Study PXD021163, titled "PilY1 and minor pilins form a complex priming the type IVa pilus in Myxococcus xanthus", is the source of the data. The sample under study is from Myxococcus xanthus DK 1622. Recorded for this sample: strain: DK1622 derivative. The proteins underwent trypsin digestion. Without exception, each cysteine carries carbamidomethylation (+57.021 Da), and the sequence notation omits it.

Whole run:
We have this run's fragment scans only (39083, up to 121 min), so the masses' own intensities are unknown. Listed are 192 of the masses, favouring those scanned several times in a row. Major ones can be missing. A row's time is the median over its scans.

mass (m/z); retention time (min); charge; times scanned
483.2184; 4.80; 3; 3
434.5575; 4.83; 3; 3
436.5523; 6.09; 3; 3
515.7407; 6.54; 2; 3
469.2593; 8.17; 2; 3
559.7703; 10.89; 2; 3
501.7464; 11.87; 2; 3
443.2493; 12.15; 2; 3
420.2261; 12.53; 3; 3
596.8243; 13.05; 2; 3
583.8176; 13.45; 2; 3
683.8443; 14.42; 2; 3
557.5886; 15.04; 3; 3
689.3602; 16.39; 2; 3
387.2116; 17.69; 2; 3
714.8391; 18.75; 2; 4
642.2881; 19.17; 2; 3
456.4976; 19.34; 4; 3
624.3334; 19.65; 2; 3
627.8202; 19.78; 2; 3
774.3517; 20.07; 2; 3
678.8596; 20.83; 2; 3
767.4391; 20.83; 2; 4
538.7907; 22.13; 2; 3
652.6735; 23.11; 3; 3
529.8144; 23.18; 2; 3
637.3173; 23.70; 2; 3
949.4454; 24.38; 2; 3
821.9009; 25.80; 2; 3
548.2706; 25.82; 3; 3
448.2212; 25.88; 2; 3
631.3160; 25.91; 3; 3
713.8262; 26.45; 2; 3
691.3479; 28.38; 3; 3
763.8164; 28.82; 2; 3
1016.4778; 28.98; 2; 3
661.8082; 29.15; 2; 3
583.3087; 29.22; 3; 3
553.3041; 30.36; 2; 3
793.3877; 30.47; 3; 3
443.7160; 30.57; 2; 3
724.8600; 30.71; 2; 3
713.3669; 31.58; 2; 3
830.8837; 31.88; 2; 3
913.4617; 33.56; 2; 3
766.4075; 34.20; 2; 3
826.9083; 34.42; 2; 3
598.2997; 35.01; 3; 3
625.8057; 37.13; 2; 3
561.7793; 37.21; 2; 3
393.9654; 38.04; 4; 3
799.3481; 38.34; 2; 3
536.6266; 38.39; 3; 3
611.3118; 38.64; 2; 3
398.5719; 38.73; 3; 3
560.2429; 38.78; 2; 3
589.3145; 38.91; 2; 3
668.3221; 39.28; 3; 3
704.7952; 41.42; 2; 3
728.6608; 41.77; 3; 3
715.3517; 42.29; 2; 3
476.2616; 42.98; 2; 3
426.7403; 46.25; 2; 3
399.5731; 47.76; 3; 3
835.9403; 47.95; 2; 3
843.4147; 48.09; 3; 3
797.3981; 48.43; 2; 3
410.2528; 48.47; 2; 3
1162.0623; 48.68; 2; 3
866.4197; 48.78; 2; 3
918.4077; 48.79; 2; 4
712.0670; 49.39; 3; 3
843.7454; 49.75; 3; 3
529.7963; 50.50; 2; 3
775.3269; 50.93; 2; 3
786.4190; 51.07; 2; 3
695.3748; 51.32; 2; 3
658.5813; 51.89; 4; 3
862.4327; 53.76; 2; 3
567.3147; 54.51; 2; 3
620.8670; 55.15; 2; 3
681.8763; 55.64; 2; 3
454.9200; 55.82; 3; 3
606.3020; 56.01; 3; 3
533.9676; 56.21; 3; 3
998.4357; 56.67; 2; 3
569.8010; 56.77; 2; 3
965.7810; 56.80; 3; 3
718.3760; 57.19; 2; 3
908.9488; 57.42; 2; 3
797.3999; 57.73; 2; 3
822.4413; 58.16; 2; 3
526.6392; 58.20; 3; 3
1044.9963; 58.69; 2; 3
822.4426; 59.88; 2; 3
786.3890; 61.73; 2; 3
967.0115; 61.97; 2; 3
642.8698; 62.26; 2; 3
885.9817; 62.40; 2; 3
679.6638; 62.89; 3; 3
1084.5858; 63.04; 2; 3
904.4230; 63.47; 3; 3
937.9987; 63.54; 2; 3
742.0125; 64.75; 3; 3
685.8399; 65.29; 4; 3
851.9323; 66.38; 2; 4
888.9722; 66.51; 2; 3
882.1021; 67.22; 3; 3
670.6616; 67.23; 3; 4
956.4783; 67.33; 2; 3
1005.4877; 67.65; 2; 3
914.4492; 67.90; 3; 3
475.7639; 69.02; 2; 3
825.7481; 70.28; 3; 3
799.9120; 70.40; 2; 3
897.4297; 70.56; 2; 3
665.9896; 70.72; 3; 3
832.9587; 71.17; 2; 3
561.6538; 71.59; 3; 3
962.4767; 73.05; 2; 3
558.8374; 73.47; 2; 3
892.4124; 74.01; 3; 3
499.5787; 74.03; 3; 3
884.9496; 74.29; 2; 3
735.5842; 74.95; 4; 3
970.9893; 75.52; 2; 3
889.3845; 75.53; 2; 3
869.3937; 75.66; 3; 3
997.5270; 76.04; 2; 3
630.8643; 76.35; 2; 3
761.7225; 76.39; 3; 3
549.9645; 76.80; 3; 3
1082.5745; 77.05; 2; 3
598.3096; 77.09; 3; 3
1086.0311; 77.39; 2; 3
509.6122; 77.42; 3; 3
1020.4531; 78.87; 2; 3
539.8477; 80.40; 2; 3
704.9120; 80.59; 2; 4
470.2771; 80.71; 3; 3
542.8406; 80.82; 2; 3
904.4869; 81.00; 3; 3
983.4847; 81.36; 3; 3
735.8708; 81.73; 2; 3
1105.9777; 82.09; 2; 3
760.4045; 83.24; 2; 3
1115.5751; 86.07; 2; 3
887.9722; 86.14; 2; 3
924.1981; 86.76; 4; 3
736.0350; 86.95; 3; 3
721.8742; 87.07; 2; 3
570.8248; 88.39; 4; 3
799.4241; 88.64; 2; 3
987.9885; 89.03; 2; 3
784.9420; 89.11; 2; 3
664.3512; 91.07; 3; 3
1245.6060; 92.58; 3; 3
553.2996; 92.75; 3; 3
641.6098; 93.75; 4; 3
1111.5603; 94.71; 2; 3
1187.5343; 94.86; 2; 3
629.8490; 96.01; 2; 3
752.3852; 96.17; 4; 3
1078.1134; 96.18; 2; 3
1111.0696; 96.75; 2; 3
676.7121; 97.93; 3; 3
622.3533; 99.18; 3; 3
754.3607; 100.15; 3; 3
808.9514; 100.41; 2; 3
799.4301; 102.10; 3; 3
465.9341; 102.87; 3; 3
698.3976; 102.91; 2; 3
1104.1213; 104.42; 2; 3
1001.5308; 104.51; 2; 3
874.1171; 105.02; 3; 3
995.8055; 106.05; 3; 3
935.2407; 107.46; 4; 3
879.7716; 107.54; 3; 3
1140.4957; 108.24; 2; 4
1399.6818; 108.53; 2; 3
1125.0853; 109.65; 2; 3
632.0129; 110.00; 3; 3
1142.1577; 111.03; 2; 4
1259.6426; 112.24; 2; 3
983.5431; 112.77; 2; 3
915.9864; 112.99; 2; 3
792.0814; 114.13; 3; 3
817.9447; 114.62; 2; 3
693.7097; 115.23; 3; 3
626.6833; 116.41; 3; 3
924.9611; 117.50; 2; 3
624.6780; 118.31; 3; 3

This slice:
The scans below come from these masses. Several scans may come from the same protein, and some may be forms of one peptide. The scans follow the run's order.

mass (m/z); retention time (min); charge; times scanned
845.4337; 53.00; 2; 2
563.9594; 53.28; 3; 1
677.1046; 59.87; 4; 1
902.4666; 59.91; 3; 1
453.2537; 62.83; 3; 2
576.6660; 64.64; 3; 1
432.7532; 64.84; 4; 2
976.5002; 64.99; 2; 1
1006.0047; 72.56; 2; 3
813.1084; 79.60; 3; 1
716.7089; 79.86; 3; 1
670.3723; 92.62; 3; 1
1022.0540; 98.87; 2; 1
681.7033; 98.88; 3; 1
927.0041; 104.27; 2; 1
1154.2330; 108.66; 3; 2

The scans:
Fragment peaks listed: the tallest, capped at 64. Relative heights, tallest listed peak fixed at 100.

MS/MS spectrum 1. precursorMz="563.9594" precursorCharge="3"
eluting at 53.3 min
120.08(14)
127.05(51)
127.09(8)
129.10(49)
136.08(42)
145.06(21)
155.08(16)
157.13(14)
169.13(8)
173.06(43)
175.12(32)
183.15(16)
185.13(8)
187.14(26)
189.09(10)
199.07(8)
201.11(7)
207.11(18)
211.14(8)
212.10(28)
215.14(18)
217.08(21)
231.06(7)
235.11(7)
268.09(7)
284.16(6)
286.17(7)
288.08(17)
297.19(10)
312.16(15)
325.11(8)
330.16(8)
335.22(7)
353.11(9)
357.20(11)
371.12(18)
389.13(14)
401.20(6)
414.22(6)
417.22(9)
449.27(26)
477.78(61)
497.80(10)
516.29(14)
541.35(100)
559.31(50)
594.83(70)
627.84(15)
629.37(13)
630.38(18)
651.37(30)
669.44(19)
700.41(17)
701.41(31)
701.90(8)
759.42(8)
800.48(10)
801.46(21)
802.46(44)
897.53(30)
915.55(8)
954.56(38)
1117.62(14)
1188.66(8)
Labelled peaks:
- int GP-CO, 127.09
- immonium Y, 136.08
- a2, 145.06
- int GP, 155.08
- int LA-CO, 157.13
- b2, 173.06
- y1, 175.12
- int LA, 185.13
- int TL-CO, 187.14
- int DT-CO, 189.09
- int DT-H2O, 199.07
- int AY-CO, 207.11
- int TL, 215.14
- int DT, 217.08
- int DD, 231.06
- int AY, 235.11
- b3, 288.08
- int DTL-H2O, 312.16
- int DTL, 330.16
- y6(2+), 335.22
- int PMK, 357.20
- b4-H2O, 371.12
- b4, 389.13
- int DTLA, 401.20
- int GPMK, 414.22
- y8(2+), 449.27
- y9(2+), 477.78
- y5, 541.35
- y10(2+), 559.31
- y11(2+), 594.83
- y12(2+), 651.37
- y6, 669.44
- y13(2+), 701.90
- y14(2+), 759.42
- y7, 800.48
- y8, 897.53
- y9, 954.56
- y10, 1117.62
- y11, 1188.66
Proposed peptide: GDDTLAYGPMKPVGLR, 99%

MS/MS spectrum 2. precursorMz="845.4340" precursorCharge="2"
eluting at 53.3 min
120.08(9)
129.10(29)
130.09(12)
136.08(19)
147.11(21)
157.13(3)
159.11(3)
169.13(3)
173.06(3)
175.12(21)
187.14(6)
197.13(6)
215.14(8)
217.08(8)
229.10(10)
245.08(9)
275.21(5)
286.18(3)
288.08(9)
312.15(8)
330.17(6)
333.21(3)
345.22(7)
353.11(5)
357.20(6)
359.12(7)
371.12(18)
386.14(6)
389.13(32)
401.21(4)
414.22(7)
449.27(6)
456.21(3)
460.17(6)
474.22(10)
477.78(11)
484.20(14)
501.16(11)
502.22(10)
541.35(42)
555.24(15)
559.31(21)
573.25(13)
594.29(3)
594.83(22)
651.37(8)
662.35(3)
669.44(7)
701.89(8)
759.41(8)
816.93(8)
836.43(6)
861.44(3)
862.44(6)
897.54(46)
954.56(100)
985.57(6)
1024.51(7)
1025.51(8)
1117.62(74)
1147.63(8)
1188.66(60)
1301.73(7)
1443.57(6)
The same neutral mass as scan 1, in a different charge state and at about the same time. Shared peaks include scan 1's y9(2+), y10, y10(2+), y11, y11(2+), y12(2+), y13(2+) and y14(2+).
Labelled peaks:
- immonium Y, 136.08
- int PV-CO, 169.13
- b2, 173.06
- y1, 175.12
- int TL-CO, 187.14
- int PV, 197.13
- int TL, 215.14
- int DT, 217.08
- int PM, 229.10
- int TLA, 286.18
- b3, 288.08
- int DTL-H2O, 312.15
- int DTL, 330.17
- y3, 345.22
- int PMK, 357.20
- b4-H2O, 371.12
- b4, 389.13
- int GPMK, 414.22
- y8(2+), 449.27
- a5, 474.22
- y9(2+), 477.78
- b5-H2O, 484.20
- b5, 502.22
- y5, 541.35
- b6-H2O, 555.24
- y10(2+), 559.31
- b6, 573.25
- y11(2+), 594.83
- y12(2+), 651.37
- y6, 669.44
- y13(2+), 701.89
- y14(2+), 759.41
- y15(2+), 816.93
- precursor-H2O(2+), 836.43
- y8, 897.54
- y9, 954.56
- y10, 1117.62
- y11, 1188.66
- y12, 1301.73
Proposed peptide: GDDTLAYGPMKPVGLR, 99%

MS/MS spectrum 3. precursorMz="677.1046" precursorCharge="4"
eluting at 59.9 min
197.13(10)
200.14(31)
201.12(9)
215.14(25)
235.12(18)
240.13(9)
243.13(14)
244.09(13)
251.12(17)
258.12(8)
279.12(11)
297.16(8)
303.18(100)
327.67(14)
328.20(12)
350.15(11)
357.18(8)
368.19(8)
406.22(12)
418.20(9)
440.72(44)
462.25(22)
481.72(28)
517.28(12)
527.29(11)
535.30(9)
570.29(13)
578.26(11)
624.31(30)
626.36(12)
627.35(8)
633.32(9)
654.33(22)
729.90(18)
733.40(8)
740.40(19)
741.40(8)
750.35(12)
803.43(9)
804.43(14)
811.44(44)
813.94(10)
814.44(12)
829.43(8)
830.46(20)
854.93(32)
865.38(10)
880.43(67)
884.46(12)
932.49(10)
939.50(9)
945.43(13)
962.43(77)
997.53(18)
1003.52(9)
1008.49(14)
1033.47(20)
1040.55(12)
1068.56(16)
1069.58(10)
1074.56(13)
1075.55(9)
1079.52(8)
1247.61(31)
Labelled peaks:
- int VP, 197.13
- b2, 200.14
- int PH, 235.12
- int PAA, 240.13
- int QD, 244.09
- int AW, 258.12
- int PAAG, 297.16
- y2, 303.18
- y5(2+), 327.67
- b3, 328.20
- int QDL, 357.18
- int PAAGA, 368.19
- y3, 418.20
- y7(2+), 440.72
- int PHAGV, 462.25
- y4, 517.28
- y17(3+), 570.29
- int PEHVD, 578.26
- y12(2+), 624.31
- b6, 627.35
- y5, 654.33
- b14(2+), 729.90
- b16(2+), 813.94
- b16(2+) 13C, 814.44
- y17(2+), 854.93
- y7, 880.43
- b8, 884.46
- y9, 1008.49
- y21(2+), 1075.55
- y10, 1079.52
- y12, 1247.61
Proposed peptide: AKQDLAAWLPHAGVPAAGAPEHVDQR, 99%
Probable co-eluting peptide: RADALVNAWAPDQENFGR [z=3] - b5 527.29, b6 626.36, b7 740.40, y6 750.35, b8 811.44, y7 865.38, y8 962.43, y9 1033.47, b10 1068.56

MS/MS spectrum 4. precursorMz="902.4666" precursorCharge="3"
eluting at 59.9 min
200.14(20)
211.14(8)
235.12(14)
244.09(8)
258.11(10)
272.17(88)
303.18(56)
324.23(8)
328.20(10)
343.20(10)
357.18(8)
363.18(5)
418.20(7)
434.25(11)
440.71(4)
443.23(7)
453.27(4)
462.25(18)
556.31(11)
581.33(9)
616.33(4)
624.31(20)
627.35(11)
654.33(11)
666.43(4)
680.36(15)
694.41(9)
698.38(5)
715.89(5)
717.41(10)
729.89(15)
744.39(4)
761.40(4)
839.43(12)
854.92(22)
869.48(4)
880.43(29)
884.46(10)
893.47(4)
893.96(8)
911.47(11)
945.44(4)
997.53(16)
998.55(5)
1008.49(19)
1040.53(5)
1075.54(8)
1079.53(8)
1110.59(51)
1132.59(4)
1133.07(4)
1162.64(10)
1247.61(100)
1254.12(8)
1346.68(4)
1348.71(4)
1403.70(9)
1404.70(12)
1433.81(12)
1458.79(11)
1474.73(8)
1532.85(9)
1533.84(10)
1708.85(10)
Same neutral mass as scan 3, at another charge and at about the same time. Recurring here: that scan's y7, y7(2+), y9, y10, y12, y12(2+), y17(2+) and y21(2+).
Labelled peaks:
- b2, 200.14
- int LP, 211.14
- int PH, 235.12
- int QD, 244.09
- y2, 303.18
- b3, 328.20
- int QDL, 357.18
- int PHAG, 363.18
- y3, 418.20
- y7(2+), 440.71
- b4, 443.23
- int PHAGV, 462.25
- b5, 556.31
- b11(2+), 616.33
- y12(2+), 624.31
- b6, 627.35
- y5, 654.33
- b13(2+), 680.36
- b7, 698.38
- b14(2+), 729.89
- y17(2+), 854.92
- y7, 880.43
- b8, 884.46
- y18(2+), 911.47
- b9, 997.53
- y9, 1008.49
- y21(2+), 1075.54
- y10, 1079.53
- y12, 1247.61
- y13, 1346.68
- y14, 1403.70
- y14 13C, 1404.70
- b14, 1458.79
- y15, 1474.73
- y17, 1708.85
Proposed peptide: AKQDLAAWLPHAGVPAAGAPEHVDQR, 99%

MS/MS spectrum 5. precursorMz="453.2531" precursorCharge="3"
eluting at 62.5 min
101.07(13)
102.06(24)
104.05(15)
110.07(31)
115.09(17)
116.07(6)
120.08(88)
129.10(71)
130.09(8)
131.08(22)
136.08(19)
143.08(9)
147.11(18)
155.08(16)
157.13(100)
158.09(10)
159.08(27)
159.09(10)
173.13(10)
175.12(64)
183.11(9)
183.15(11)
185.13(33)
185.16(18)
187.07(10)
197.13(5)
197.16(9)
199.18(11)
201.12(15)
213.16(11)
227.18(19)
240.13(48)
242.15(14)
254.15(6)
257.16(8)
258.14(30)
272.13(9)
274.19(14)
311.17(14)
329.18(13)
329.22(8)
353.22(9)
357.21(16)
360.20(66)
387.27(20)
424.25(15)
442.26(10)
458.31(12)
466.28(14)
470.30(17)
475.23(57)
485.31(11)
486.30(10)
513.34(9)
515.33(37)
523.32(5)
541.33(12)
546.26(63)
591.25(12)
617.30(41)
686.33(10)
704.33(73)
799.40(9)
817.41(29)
Labelled peaks:
- int AA-CO, 115.09
- int SA-CO, 131.08
- int AA, 143.08
- a2, 157.13
- y1-NH3, 158.09
- int SA, 159.08
- int SL-CO, 173.13
- y1, 175.12
- int SL-H2O, 183.11
- b2, 185.13
- int LV-CO, 185.16
- int AD, 187.07
- int SL, 201.12
- int LV, 213.16
- int LGS-H2O, 240.13
- b3, 242.15
- int LGS, 258.14
- y2-NH3, 272.13
- b4-H2O, 311.17
- b4, 329.18
- int GSLV, 357.21
- y3, 360.20
- b5-H2O, 424.25
- b5, 442.26
- y4, 475.23
- a6, 513.34
- b6-H2O, 523.32
- b6, 541.33
- y5, 546.26
- y6, 617.30
- y7-H2O, 686.33
- y7, 704.33
- y8-H2O, 799.40
- y8, 817.41
Proposed peptide: ALGSLVLSAADANR, 99%

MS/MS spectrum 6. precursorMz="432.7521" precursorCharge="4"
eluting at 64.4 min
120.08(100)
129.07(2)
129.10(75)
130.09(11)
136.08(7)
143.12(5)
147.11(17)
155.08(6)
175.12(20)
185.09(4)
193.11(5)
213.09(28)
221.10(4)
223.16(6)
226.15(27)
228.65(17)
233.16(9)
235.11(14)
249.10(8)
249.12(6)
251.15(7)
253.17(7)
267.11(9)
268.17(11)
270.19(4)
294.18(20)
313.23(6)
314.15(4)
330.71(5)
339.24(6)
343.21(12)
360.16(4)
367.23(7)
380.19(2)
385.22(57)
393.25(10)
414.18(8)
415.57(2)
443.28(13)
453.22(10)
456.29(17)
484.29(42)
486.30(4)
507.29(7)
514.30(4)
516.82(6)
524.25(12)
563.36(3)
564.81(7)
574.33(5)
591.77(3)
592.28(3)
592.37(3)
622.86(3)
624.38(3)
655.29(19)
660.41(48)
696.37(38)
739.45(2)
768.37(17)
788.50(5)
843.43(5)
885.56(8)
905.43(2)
Labelled peaks:
- immonium F, 120.08
- y1-H2O, 129.10
- y1-NH3, 130.09
- y1, 147.11
- int PG, 155.08
- int PD-CO, 185.09
- b3(2+), 193.11
- int PD, 213.09
- int PK, 226.15
- b2-NH3, 253.17
- int PGI, 268.17
- b2, 270.19
- y2, 294.18
- y6(2+), 330.71
- int PDF, 360.16
- int PGIV, 367.23
- b3, 385.22
- y3, 393.25
- y11(3+), 415.57
- y8(2+), 443.28
- a4, 456.29
- b4, 484.29
- int PGIVF, 514.30
- y9(2+), 516.82
- y5, 563.36
- y10(2+), 574.33
- y11(2+), 622.86
- y6, 660.41
- b6, 696.37
- y7, 788.50
- b7, 843.43
- y8, 885.56
Proposed peptide: LRDVPDFPKPGIVFK, 99%

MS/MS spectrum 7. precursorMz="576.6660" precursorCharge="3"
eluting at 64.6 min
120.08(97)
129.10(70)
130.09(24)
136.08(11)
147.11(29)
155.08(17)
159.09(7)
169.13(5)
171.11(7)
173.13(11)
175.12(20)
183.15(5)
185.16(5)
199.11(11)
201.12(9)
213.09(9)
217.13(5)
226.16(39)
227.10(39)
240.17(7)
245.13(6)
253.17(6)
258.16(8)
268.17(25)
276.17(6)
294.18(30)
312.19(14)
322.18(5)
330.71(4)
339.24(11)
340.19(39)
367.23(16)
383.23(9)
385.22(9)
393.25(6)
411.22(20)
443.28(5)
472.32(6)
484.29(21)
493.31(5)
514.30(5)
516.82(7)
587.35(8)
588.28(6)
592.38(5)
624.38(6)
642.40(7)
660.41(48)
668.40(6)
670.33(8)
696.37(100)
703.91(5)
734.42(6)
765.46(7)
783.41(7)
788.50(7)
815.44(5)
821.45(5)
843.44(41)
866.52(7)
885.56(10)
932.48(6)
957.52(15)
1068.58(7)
Same neutral mass as scan 6, in a different charge state and at about the same time. The peaks in common include that scan's y2, y3, y6, y6(2+), y7, y8, y8(2+) and y9(2+).
Labelled peaks:
- immonium F, 120.08
- y1-H2O, 129.10
- y1-NH3, 130.09
- y1, 147.11
- int PG, 155.08
- int GI, 171.11
- int PD, 213.09
- int FP-CO, 217.13
- int PK, 226.16
- int FP, 245.13
- b2-NH3, 253.17
- int PGI, 268.17
- y2-H2O, 276.17
- y2, 294.18
- y6(2+), 330.71
- int PGIV, 367.23
- b3, 385.22
- y3, 393.25
- y8(2+), 443.28
- b4, 484.29
- int PKPGI, 493.31
- int PGIVF, 514.30
- y9(2+), 516.82
- int PKPGIV, 592.38
- y6, 660.41
- b6, 696.37
- y7, 788.50
- a7, 815.44
- b7, 843.44
- y8, 885.56
- b9, 1068.58
Proposed peptide: LRDVPDFPKPGIVFK, 99%

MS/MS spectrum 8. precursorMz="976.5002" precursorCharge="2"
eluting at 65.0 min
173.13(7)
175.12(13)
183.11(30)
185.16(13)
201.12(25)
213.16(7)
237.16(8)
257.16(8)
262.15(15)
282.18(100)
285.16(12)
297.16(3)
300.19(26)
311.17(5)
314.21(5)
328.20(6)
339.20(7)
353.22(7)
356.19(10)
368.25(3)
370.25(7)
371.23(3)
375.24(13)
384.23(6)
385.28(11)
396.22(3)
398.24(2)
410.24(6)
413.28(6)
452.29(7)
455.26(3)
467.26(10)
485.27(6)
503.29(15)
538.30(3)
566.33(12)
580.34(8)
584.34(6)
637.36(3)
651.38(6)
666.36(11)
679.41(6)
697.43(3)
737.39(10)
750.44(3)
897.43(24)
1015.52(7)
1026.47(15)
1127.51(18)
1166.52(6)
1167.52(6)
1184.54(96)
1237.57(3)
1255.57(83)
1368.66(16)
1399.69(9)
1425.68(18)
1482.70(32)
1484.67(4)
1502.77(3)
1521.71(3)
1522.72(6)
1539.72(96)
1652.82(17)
Labelled peaks:
- a2, 173.13
- y1, 175.12
- b2-H2O, 183.11
- int VI-CO, 185.16
- b2, 201.12
- int VI, 213.16
- y2, 262.15
- b3-H2O, 282.18
- int IGGG, 285.16
- b3, 300.19
- int TVI, 314.21
- int TVIG, 371.23
- y3, 375.24
- a4, 385.28
- b4, 413.28
- b5-H2O, 452.29
- y4, 503.29
- b7-H2O, 566.33
- b7, 584.34
- y5, 666.36
- b8-H2O, 679.41
- b8, 697.43
- y6, 737.39
- b9-H2O, 750.44
- y7, 897.43
- y8, 1026.47
- y9, 1127.51
- y10-H2O, 1166.52
- y10-H2O 13C, 1167.52
- y10, 1184.54
- y11-H2O, 1237.57
- y11, 1255.57
- y12, 1368.66
- y13, 1425.68
- y14, 1482.70
- y15-H2O, 1521.71
- y15, 1539.72
- y16, 1652.82
Proposed peptide: VTVIGGGLAGTECAYQLSR, 99%

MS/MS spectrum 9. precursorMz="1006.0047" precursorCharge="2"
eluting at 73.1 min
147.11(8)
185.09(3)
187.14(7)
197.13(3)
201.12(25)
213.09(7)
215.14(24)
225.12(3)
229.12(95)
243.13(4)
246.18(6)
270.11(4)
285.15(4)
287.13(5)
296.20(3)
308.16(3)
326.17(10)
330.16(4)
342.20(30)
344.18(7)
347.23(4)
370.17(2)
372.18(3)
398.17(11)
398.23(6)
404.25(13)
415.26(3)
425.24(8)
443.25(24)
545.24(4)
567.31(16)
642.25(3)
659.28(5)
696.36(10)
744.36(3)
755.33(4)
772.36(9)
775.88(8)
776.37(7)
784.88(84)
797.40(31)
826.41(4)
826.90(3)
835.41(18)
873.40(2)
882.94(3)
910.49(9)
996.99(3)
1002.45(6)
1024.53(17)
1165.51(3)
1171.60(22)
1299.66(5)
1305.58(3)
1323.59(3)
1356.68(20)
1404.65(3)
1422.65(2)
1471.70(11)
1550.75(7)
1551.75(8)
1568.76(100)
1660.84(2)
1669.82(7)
Labelled peaks: none made
Proposed peptide: not identified

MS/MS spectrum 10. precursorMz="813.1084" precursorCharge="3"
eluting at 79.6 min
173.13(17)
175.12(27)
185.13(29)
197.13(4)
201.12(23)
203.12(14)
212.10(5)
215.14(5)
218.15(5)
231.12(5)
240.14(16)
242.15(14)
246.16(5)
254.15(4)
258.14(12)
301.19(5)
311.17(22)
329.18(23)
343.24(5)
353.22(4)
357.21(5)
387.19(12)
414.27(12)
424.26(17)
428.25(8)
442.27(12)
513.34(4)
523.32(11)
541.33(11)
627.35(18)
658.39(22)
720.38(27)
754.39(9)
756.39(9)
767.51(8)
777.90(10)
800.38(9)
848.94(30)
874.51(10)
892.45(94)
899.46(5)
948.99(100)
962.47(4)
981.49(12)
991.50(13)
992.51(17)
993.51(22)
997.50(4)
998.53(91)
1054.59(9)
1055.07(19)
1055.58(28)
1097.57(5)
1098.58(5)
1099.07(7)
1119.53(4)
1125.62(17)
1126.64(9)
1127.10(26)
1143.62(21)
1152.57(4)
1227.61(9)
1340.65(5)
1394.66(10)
Relative to scan 5, the neutral mass is about 1079.57 Da heavier. Shared peaks include scan 5's b2, b3, b4, b5, b6 and y1.
Labelled peaks:
- int SL-CO, 173.13
- y1, 175.12
- b2, 185.13
- int VP, 197.13
- int SL, 201.12
- int LGS-H2O, 240.14
- b3, 242.15
- int LGS, 258.14
- a4, 301.19
- b4-H2O, 311.17
- b4, 329.18
- int GSLV, 357.21
- a5, 414.27
- b5-H2O, 424.26
- b5, 442.27
- a6, 513.34
- b6-H2O, 523.32
- b6, 541.33
- y12(2+), 627.35
- y6, 658.39
- y7-NH3, 756.39
- y15(2+), 777.90
- y17(2+), 848.94
- y18(2+), 892.45
- y19(2+), 948.99
- y10-NH3, 981.49
- y10, 998.53
- y21(2+), 1055.07
- y21(2+) 13C, 1055.58
- y22(2+), 1098.58
- y23(2+), 1127.10
Proposed peptide: ALGSLVLSAADAN(deam)RVPAGDALAVER, 98%

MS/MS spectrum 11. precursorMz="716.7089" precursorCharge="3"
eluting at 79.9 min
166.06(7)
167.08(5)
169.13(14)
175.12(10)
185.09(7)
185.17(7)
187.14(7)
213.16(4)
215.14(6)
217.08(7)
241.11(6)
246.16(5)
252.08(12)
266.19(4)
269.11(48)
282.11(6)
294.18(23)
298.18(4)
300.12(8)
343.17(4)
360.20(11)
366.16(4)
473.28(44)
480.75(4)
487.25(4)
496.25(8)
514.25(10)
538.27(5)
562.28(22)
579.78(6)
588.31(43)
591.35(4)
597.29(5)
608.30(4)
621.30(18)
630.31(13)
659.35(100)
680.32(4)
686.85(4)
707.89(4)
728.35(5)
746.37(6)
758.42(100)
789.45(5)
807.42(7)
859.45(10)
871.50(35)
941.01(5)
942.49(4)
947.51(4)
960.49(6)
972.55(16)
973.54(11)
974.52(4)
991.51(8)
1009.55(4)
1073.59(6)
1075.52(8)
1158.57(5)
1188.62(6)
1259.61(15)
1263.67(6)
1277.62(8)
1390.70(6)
Labelled peaks:
- int PS-H2O, 167.08
- y1, 175.12
- int PS, 185.09
- int LV-CO, 185.17
- int LT-CO, 187.14
- int LV, 213.16
- int LT, 215.14
- int TD, 217.08
- a2, 241.11
- y2, 246.16
- b2, 269.11
- int PPV, 294.18
- int PSL, 298.18
- y3-NH3, 343.17
- y3, 360.20
- b3, 366.16
- y4, 473.28
- b9(2+), 480.75
- int PSLTD, 514.25
- b10(2+), 538.27
- b5, 562.28
- b11-H2O(2+), 579.78
- y5, 588.31
- int PPVPSL, 591.35
- b12-H2O(2+), 630.31
- y6, 659.35
- b13-H2O(2+), 686.85
- b7-H2O, 728.35
- b7, 746.37
- y7, 758.42
- b8, 859.45
- y8, 871.50
- b9-H2O, 942.49
- b9, 960.49
- y9, 972.55
- y10, 1073.59
- b10, 1075.52
- b11-H2O, 1158.57
- y11, 1188.62
- b12-H2O, 1259.61
- b12, 1277.62
- b13, 1390.70
Proposed peptide: MHPPVPSLTDTTLVADLNAR, 99%

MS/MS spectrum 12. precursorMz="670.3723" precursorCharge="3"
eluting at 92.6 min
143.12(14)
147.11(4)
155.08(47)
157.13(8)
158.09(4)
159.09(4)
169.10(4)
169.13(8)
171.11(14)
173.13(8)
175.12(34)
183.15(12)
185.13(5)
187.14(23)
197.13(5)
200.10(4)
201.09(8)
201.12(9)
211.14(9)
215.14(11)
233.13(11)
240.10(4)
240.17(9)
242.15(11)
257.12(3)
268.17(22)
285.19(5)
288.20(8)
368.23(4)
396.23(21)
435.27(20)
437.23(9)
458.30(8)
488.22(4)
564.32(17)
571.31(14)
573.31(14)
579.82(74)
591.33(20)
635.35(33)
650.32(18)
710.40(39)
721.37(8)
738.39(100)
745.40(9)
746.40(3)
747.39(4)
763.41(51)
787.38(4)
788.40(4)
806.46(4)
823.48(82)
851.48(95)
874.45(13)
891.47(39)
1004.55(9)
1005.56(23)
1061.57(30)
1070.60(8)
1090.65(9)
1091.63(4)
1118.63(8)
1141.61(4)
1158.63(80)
Labelled peaks:
- int GL-CO, 143.12
- int PG, 155.08
- y1-NH3, 158.09
- int GL, 171.11
- y1, 175.12
- int IP-CO, 183.15
- int QA, 200.10
- int AE, 201.09
- int IP, 211.14
- int LQ, 242.15
- int QQ, 257.12
- int IPG, 268.17
- y2, 288.20
- int PGLQ, 396.23
- y3, 435.27
- y7-H2O(2+), 437.23
- y4, 564.32
- y10-NH3(2+), 571.31
- b5-H2O, 573.31
- y10(2+), 579.82
- b5, 591.33
- y5, 635.35
- a6, 710.40
- b6-NH3, 721.37
- b6, 738.39
- y6-H2O, 745.40
- y6, 763.41
- a7, 823.48
- b7, 851.48
- y7-NH3, 874.45
- y7, 891.47
- y8, 1004.55
- b9, 1005.56
- y9, 1061.57
- a10, 1090.65
- b10, 1118.63
- y10-NH3, 1141.61
- y10, 1158.63
Proposed peptide: RIFSSFIPGLQQAEFLR, 99%

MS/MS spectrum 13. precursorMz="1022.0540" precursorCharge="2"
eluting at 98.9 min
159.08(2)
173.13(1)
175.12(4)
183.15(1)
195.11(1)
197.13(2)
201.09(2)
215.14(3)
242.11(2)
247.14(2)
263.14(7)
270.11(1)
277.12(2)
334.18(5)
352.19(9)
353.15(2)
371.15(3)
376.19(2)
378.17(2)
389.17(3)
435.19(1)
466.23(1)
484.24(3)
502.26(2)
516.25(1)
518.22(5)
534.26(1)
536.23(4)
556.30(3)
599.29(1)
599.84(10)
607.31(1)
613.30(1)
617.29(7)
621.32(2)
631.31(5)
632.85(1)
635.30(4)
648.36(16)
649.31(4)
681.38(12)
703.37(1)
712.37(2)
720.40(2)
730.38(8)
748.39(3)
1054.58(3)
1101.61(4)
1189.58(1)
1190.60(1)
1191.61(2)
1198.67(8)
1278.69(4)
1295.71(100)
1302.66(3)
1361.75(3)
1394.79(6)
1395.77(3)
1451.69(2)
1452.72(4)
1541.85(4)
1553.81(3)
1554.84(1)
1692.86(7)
Labelled peaks:
- int TG, 159.08
- y1, 175.12
- int PP, 195.11
- b2-H2O, 197.13
- b2, 215.14
- int FV, 247.14
- int EF, 277.12
- int EFV, 376.19
- int TEF, 378.17
- int TGTE, 389.17
- int GTEF, 435.19
- b5-H2O, 484.24
- b5, 502.26
- y12(2+), 599.84
- a6, 621.32
- b6-H2O, 631.31
- y13(2+), 648.36
- b6, 649.31
- a7, 720.40
- b7-H2O, 730.38
- b7, 748.39
- y11, 1101.61
- y12, 1198.67
- y13-NH3, 1278.69
- y13, 1295.71
- y14, 1394.79
- y15, 1541.85
Proposed peptide: LTGTEFVPPPATTAMGALLR, 90%

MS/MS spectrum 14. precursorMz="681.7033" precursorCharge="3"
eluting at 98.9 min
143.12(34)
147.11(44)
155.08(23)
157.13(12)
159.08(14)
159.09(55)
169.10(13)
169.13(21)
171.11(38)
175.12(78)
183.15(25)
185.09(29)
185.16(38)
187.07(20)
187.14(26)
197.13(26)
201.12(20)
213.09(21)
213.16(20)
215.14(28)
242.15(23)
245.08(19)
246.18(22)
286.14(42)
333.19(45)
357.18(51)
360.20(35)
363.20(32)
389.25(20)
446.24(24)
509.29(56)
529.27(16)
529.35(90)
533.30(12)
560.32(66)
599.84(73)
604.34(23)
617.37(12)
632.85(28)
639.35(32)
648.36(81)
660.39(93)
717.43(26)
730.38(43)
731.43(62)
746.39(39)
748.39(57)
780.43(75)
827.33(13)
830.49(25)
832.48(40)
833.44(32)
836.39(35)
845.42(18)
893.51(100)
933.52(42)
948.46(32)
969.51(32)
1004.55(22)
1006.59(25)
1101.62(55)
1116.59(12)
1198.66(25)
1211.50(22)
The same neutral mass as scan 13, in a different charge state and at about the same time. The peaks in common include scan 13's b2, b7, y1, y11, y12, y12(2+) and y13(2+).
Labelled peaks:
- y1, 175.12
- a2, 187.14
- b2-H2O, 197.13
- b2, 215.14
- int GAL, 242.15
- int PPPA, 363.20
- y5, 529.35
- y12(2+), 599.84
- y13-H2O(2+), 639.35
- y13(2+), 648.36
- y6, 660.39
- b7-H2O, 730.38
- y7, 731.43
- b7, 748.39
- y8, 832.48
- y9, 933.52
- y10, 1004.55
- y11, 1101.62
- y12, 1198.66
Proposed peptide: LTGTEFVPPPATTAMGALLR, 99%
Probable co-eluting peptide: GLDAILYLDTLR [z=2] - b2 171.11, b3 286.14, b4 357.18, y3 389.25, y6 780.43, y7 893.51, y8 1006.59

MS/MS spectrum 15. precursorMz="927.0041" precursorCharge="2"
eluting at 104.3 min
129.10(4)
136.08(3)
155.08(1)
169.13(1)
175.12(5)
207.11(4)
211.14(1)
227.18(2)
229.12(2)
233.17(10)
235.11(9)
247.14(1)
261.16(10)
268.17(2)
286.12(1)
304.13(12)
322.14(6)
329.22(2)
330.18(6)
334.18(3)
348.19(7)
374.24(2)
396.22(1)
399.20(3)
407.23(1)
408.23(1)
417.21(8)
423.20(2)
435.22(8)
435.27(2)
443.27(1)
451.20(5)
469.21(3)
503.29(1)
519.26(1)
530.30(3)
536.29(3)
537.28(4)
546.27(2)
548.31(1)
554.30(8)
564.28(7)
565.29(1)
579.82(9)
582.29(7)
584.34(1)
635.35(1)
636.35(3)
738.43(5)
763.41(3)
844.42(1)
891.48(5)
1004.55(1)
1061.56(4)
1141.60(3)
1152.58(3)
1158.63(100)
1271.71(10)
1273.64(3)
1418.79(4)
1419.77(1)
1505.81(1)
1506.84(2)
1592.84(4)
Compared with scan 12, this peptide measures about 156.10 Da lighter. Recurring here: scan 12's y3, y5, y6, y7, y8, y9, y10 and y10(2+). Shifted by that mass: scan 12's b5 to 435.22 (b4 here), b6 to 582.29 (b5 here).
Labelled peaks:
- int PG, 155.08
- y1, 175.12
- int FS-CO, 207.11
- int IP, 211.14
- a2, 233.17
- int FS, 235.11
- b2, 261.16
- int IPG, 268.17
- int FSS-H2O, 304.13
- int FSS, 322.14
- b3-H2O, 330.18
- b3, 348.19
- int PGLQ, 396.22
- a4, 407.23
- b4-H2O, 417.21
- b4, 435.22
- y3, 435.27
- int FSSF, 469.21
- a5, 554.30
- b5-H2O, 564.28
- y10(2+), 579.82
- b5, 582.29
- y5, 635.35
- y11(2+), 636.35
- y6, 763.41
- y7, 891.48
- y8, 1004.55
- y9, 1061.56
- y10-NH3, 1141.60
- y10, 1158.63
- y11, 1271.71
- y12, 1418.79
- y13, 1505.81
- y14, 1592.84
Proposed peptide: IFSSFIPGLQQAEFLR, 99%

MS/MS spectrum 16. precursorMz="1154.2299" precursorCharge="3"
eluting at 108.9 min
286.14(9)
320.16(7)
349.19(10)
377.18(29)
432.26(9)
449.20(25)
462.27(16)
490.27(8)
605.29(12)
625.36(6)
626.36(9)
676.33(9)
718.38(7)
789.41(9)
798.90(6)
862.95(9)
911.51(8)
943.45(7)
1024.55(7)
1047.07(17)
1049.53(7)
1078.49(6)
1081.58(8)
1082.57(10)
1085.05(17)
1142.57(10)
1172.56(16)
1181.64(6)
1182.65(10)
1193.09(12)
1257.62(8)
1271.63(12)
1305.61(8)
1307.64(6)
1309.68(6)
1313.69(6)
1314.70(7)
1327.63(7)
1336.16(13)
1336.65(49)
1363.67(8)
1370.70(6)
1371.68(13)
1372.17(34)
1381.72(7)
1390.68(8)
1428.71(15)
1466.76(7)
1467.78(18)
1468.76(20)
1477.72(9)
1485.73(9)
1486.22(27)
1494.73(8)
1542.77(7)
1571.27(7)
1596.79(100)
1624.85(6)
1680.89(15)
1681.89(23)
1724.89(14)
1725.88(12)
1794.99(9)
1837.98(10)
Labelled peaks: none made
Proposed peptide: not identified

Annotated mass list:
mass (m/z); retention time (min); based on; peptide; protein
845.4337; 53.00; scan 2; GDDTLAYGPMKPVGLR; trmFO
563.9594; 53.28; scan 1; GDDTLAYGPMKPVGLR; trmFO
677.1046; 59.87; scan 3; AKQDLAAWLPHAGVPAAGAPEHVDQR; trmFO
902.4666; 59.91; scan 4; AKQDLAAWLPHAGVPAAGAPEHVDQR; trmFO
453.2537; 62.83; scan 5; ALGSLVLSAADANR; trmFO
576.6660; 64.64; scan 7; LRDVPDFPKPGIVFK; apt
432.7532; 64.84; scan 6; LRDVPDFPKPGIVFK; apt
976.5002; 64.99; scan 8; VTVIGGGLAGTECAYQLSR; trmFO
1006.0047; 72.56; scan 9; not assigned; -
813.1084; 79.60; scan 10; ALGSLVLSAADAN(deam)RVPAGDALAVER; trmFO
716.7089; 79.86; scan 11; MHPPVPSLTDTTLVADLNAR; apt
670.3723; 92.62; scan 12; RIFSSFIPGLQQAEFLR; trmFO
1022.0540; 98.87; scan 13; LTGTEFVPPPATTAMGALLR; trmFO
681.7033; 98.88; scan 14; LTGTEFVPPPATTAMGALLR; trmFO
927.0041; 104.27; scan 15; IFSSFIPGLQQAEFLR; trmFO
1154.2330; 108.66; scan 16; not assigned; -

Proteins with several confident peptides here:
- Scans 1, 2, 3, 4, 5, 8, 10, 12, 13, 14 and 15: 8 peptides of Methylenetetrahydrofolate--tRNA-(uracil-5-)-methyltransferase TrmFO (trmFO, Q9S449). These scans cover residues 8-26, 77-101, 239-254, 294-310, 368-387 and 430-455 of its 457 residues.
- Scans 6, 7 and 11: 2 peptides of Adenine phosphoribosyltransferase (apt, Q1D1H1). These scans cover residues 1-35 of its 184 residues.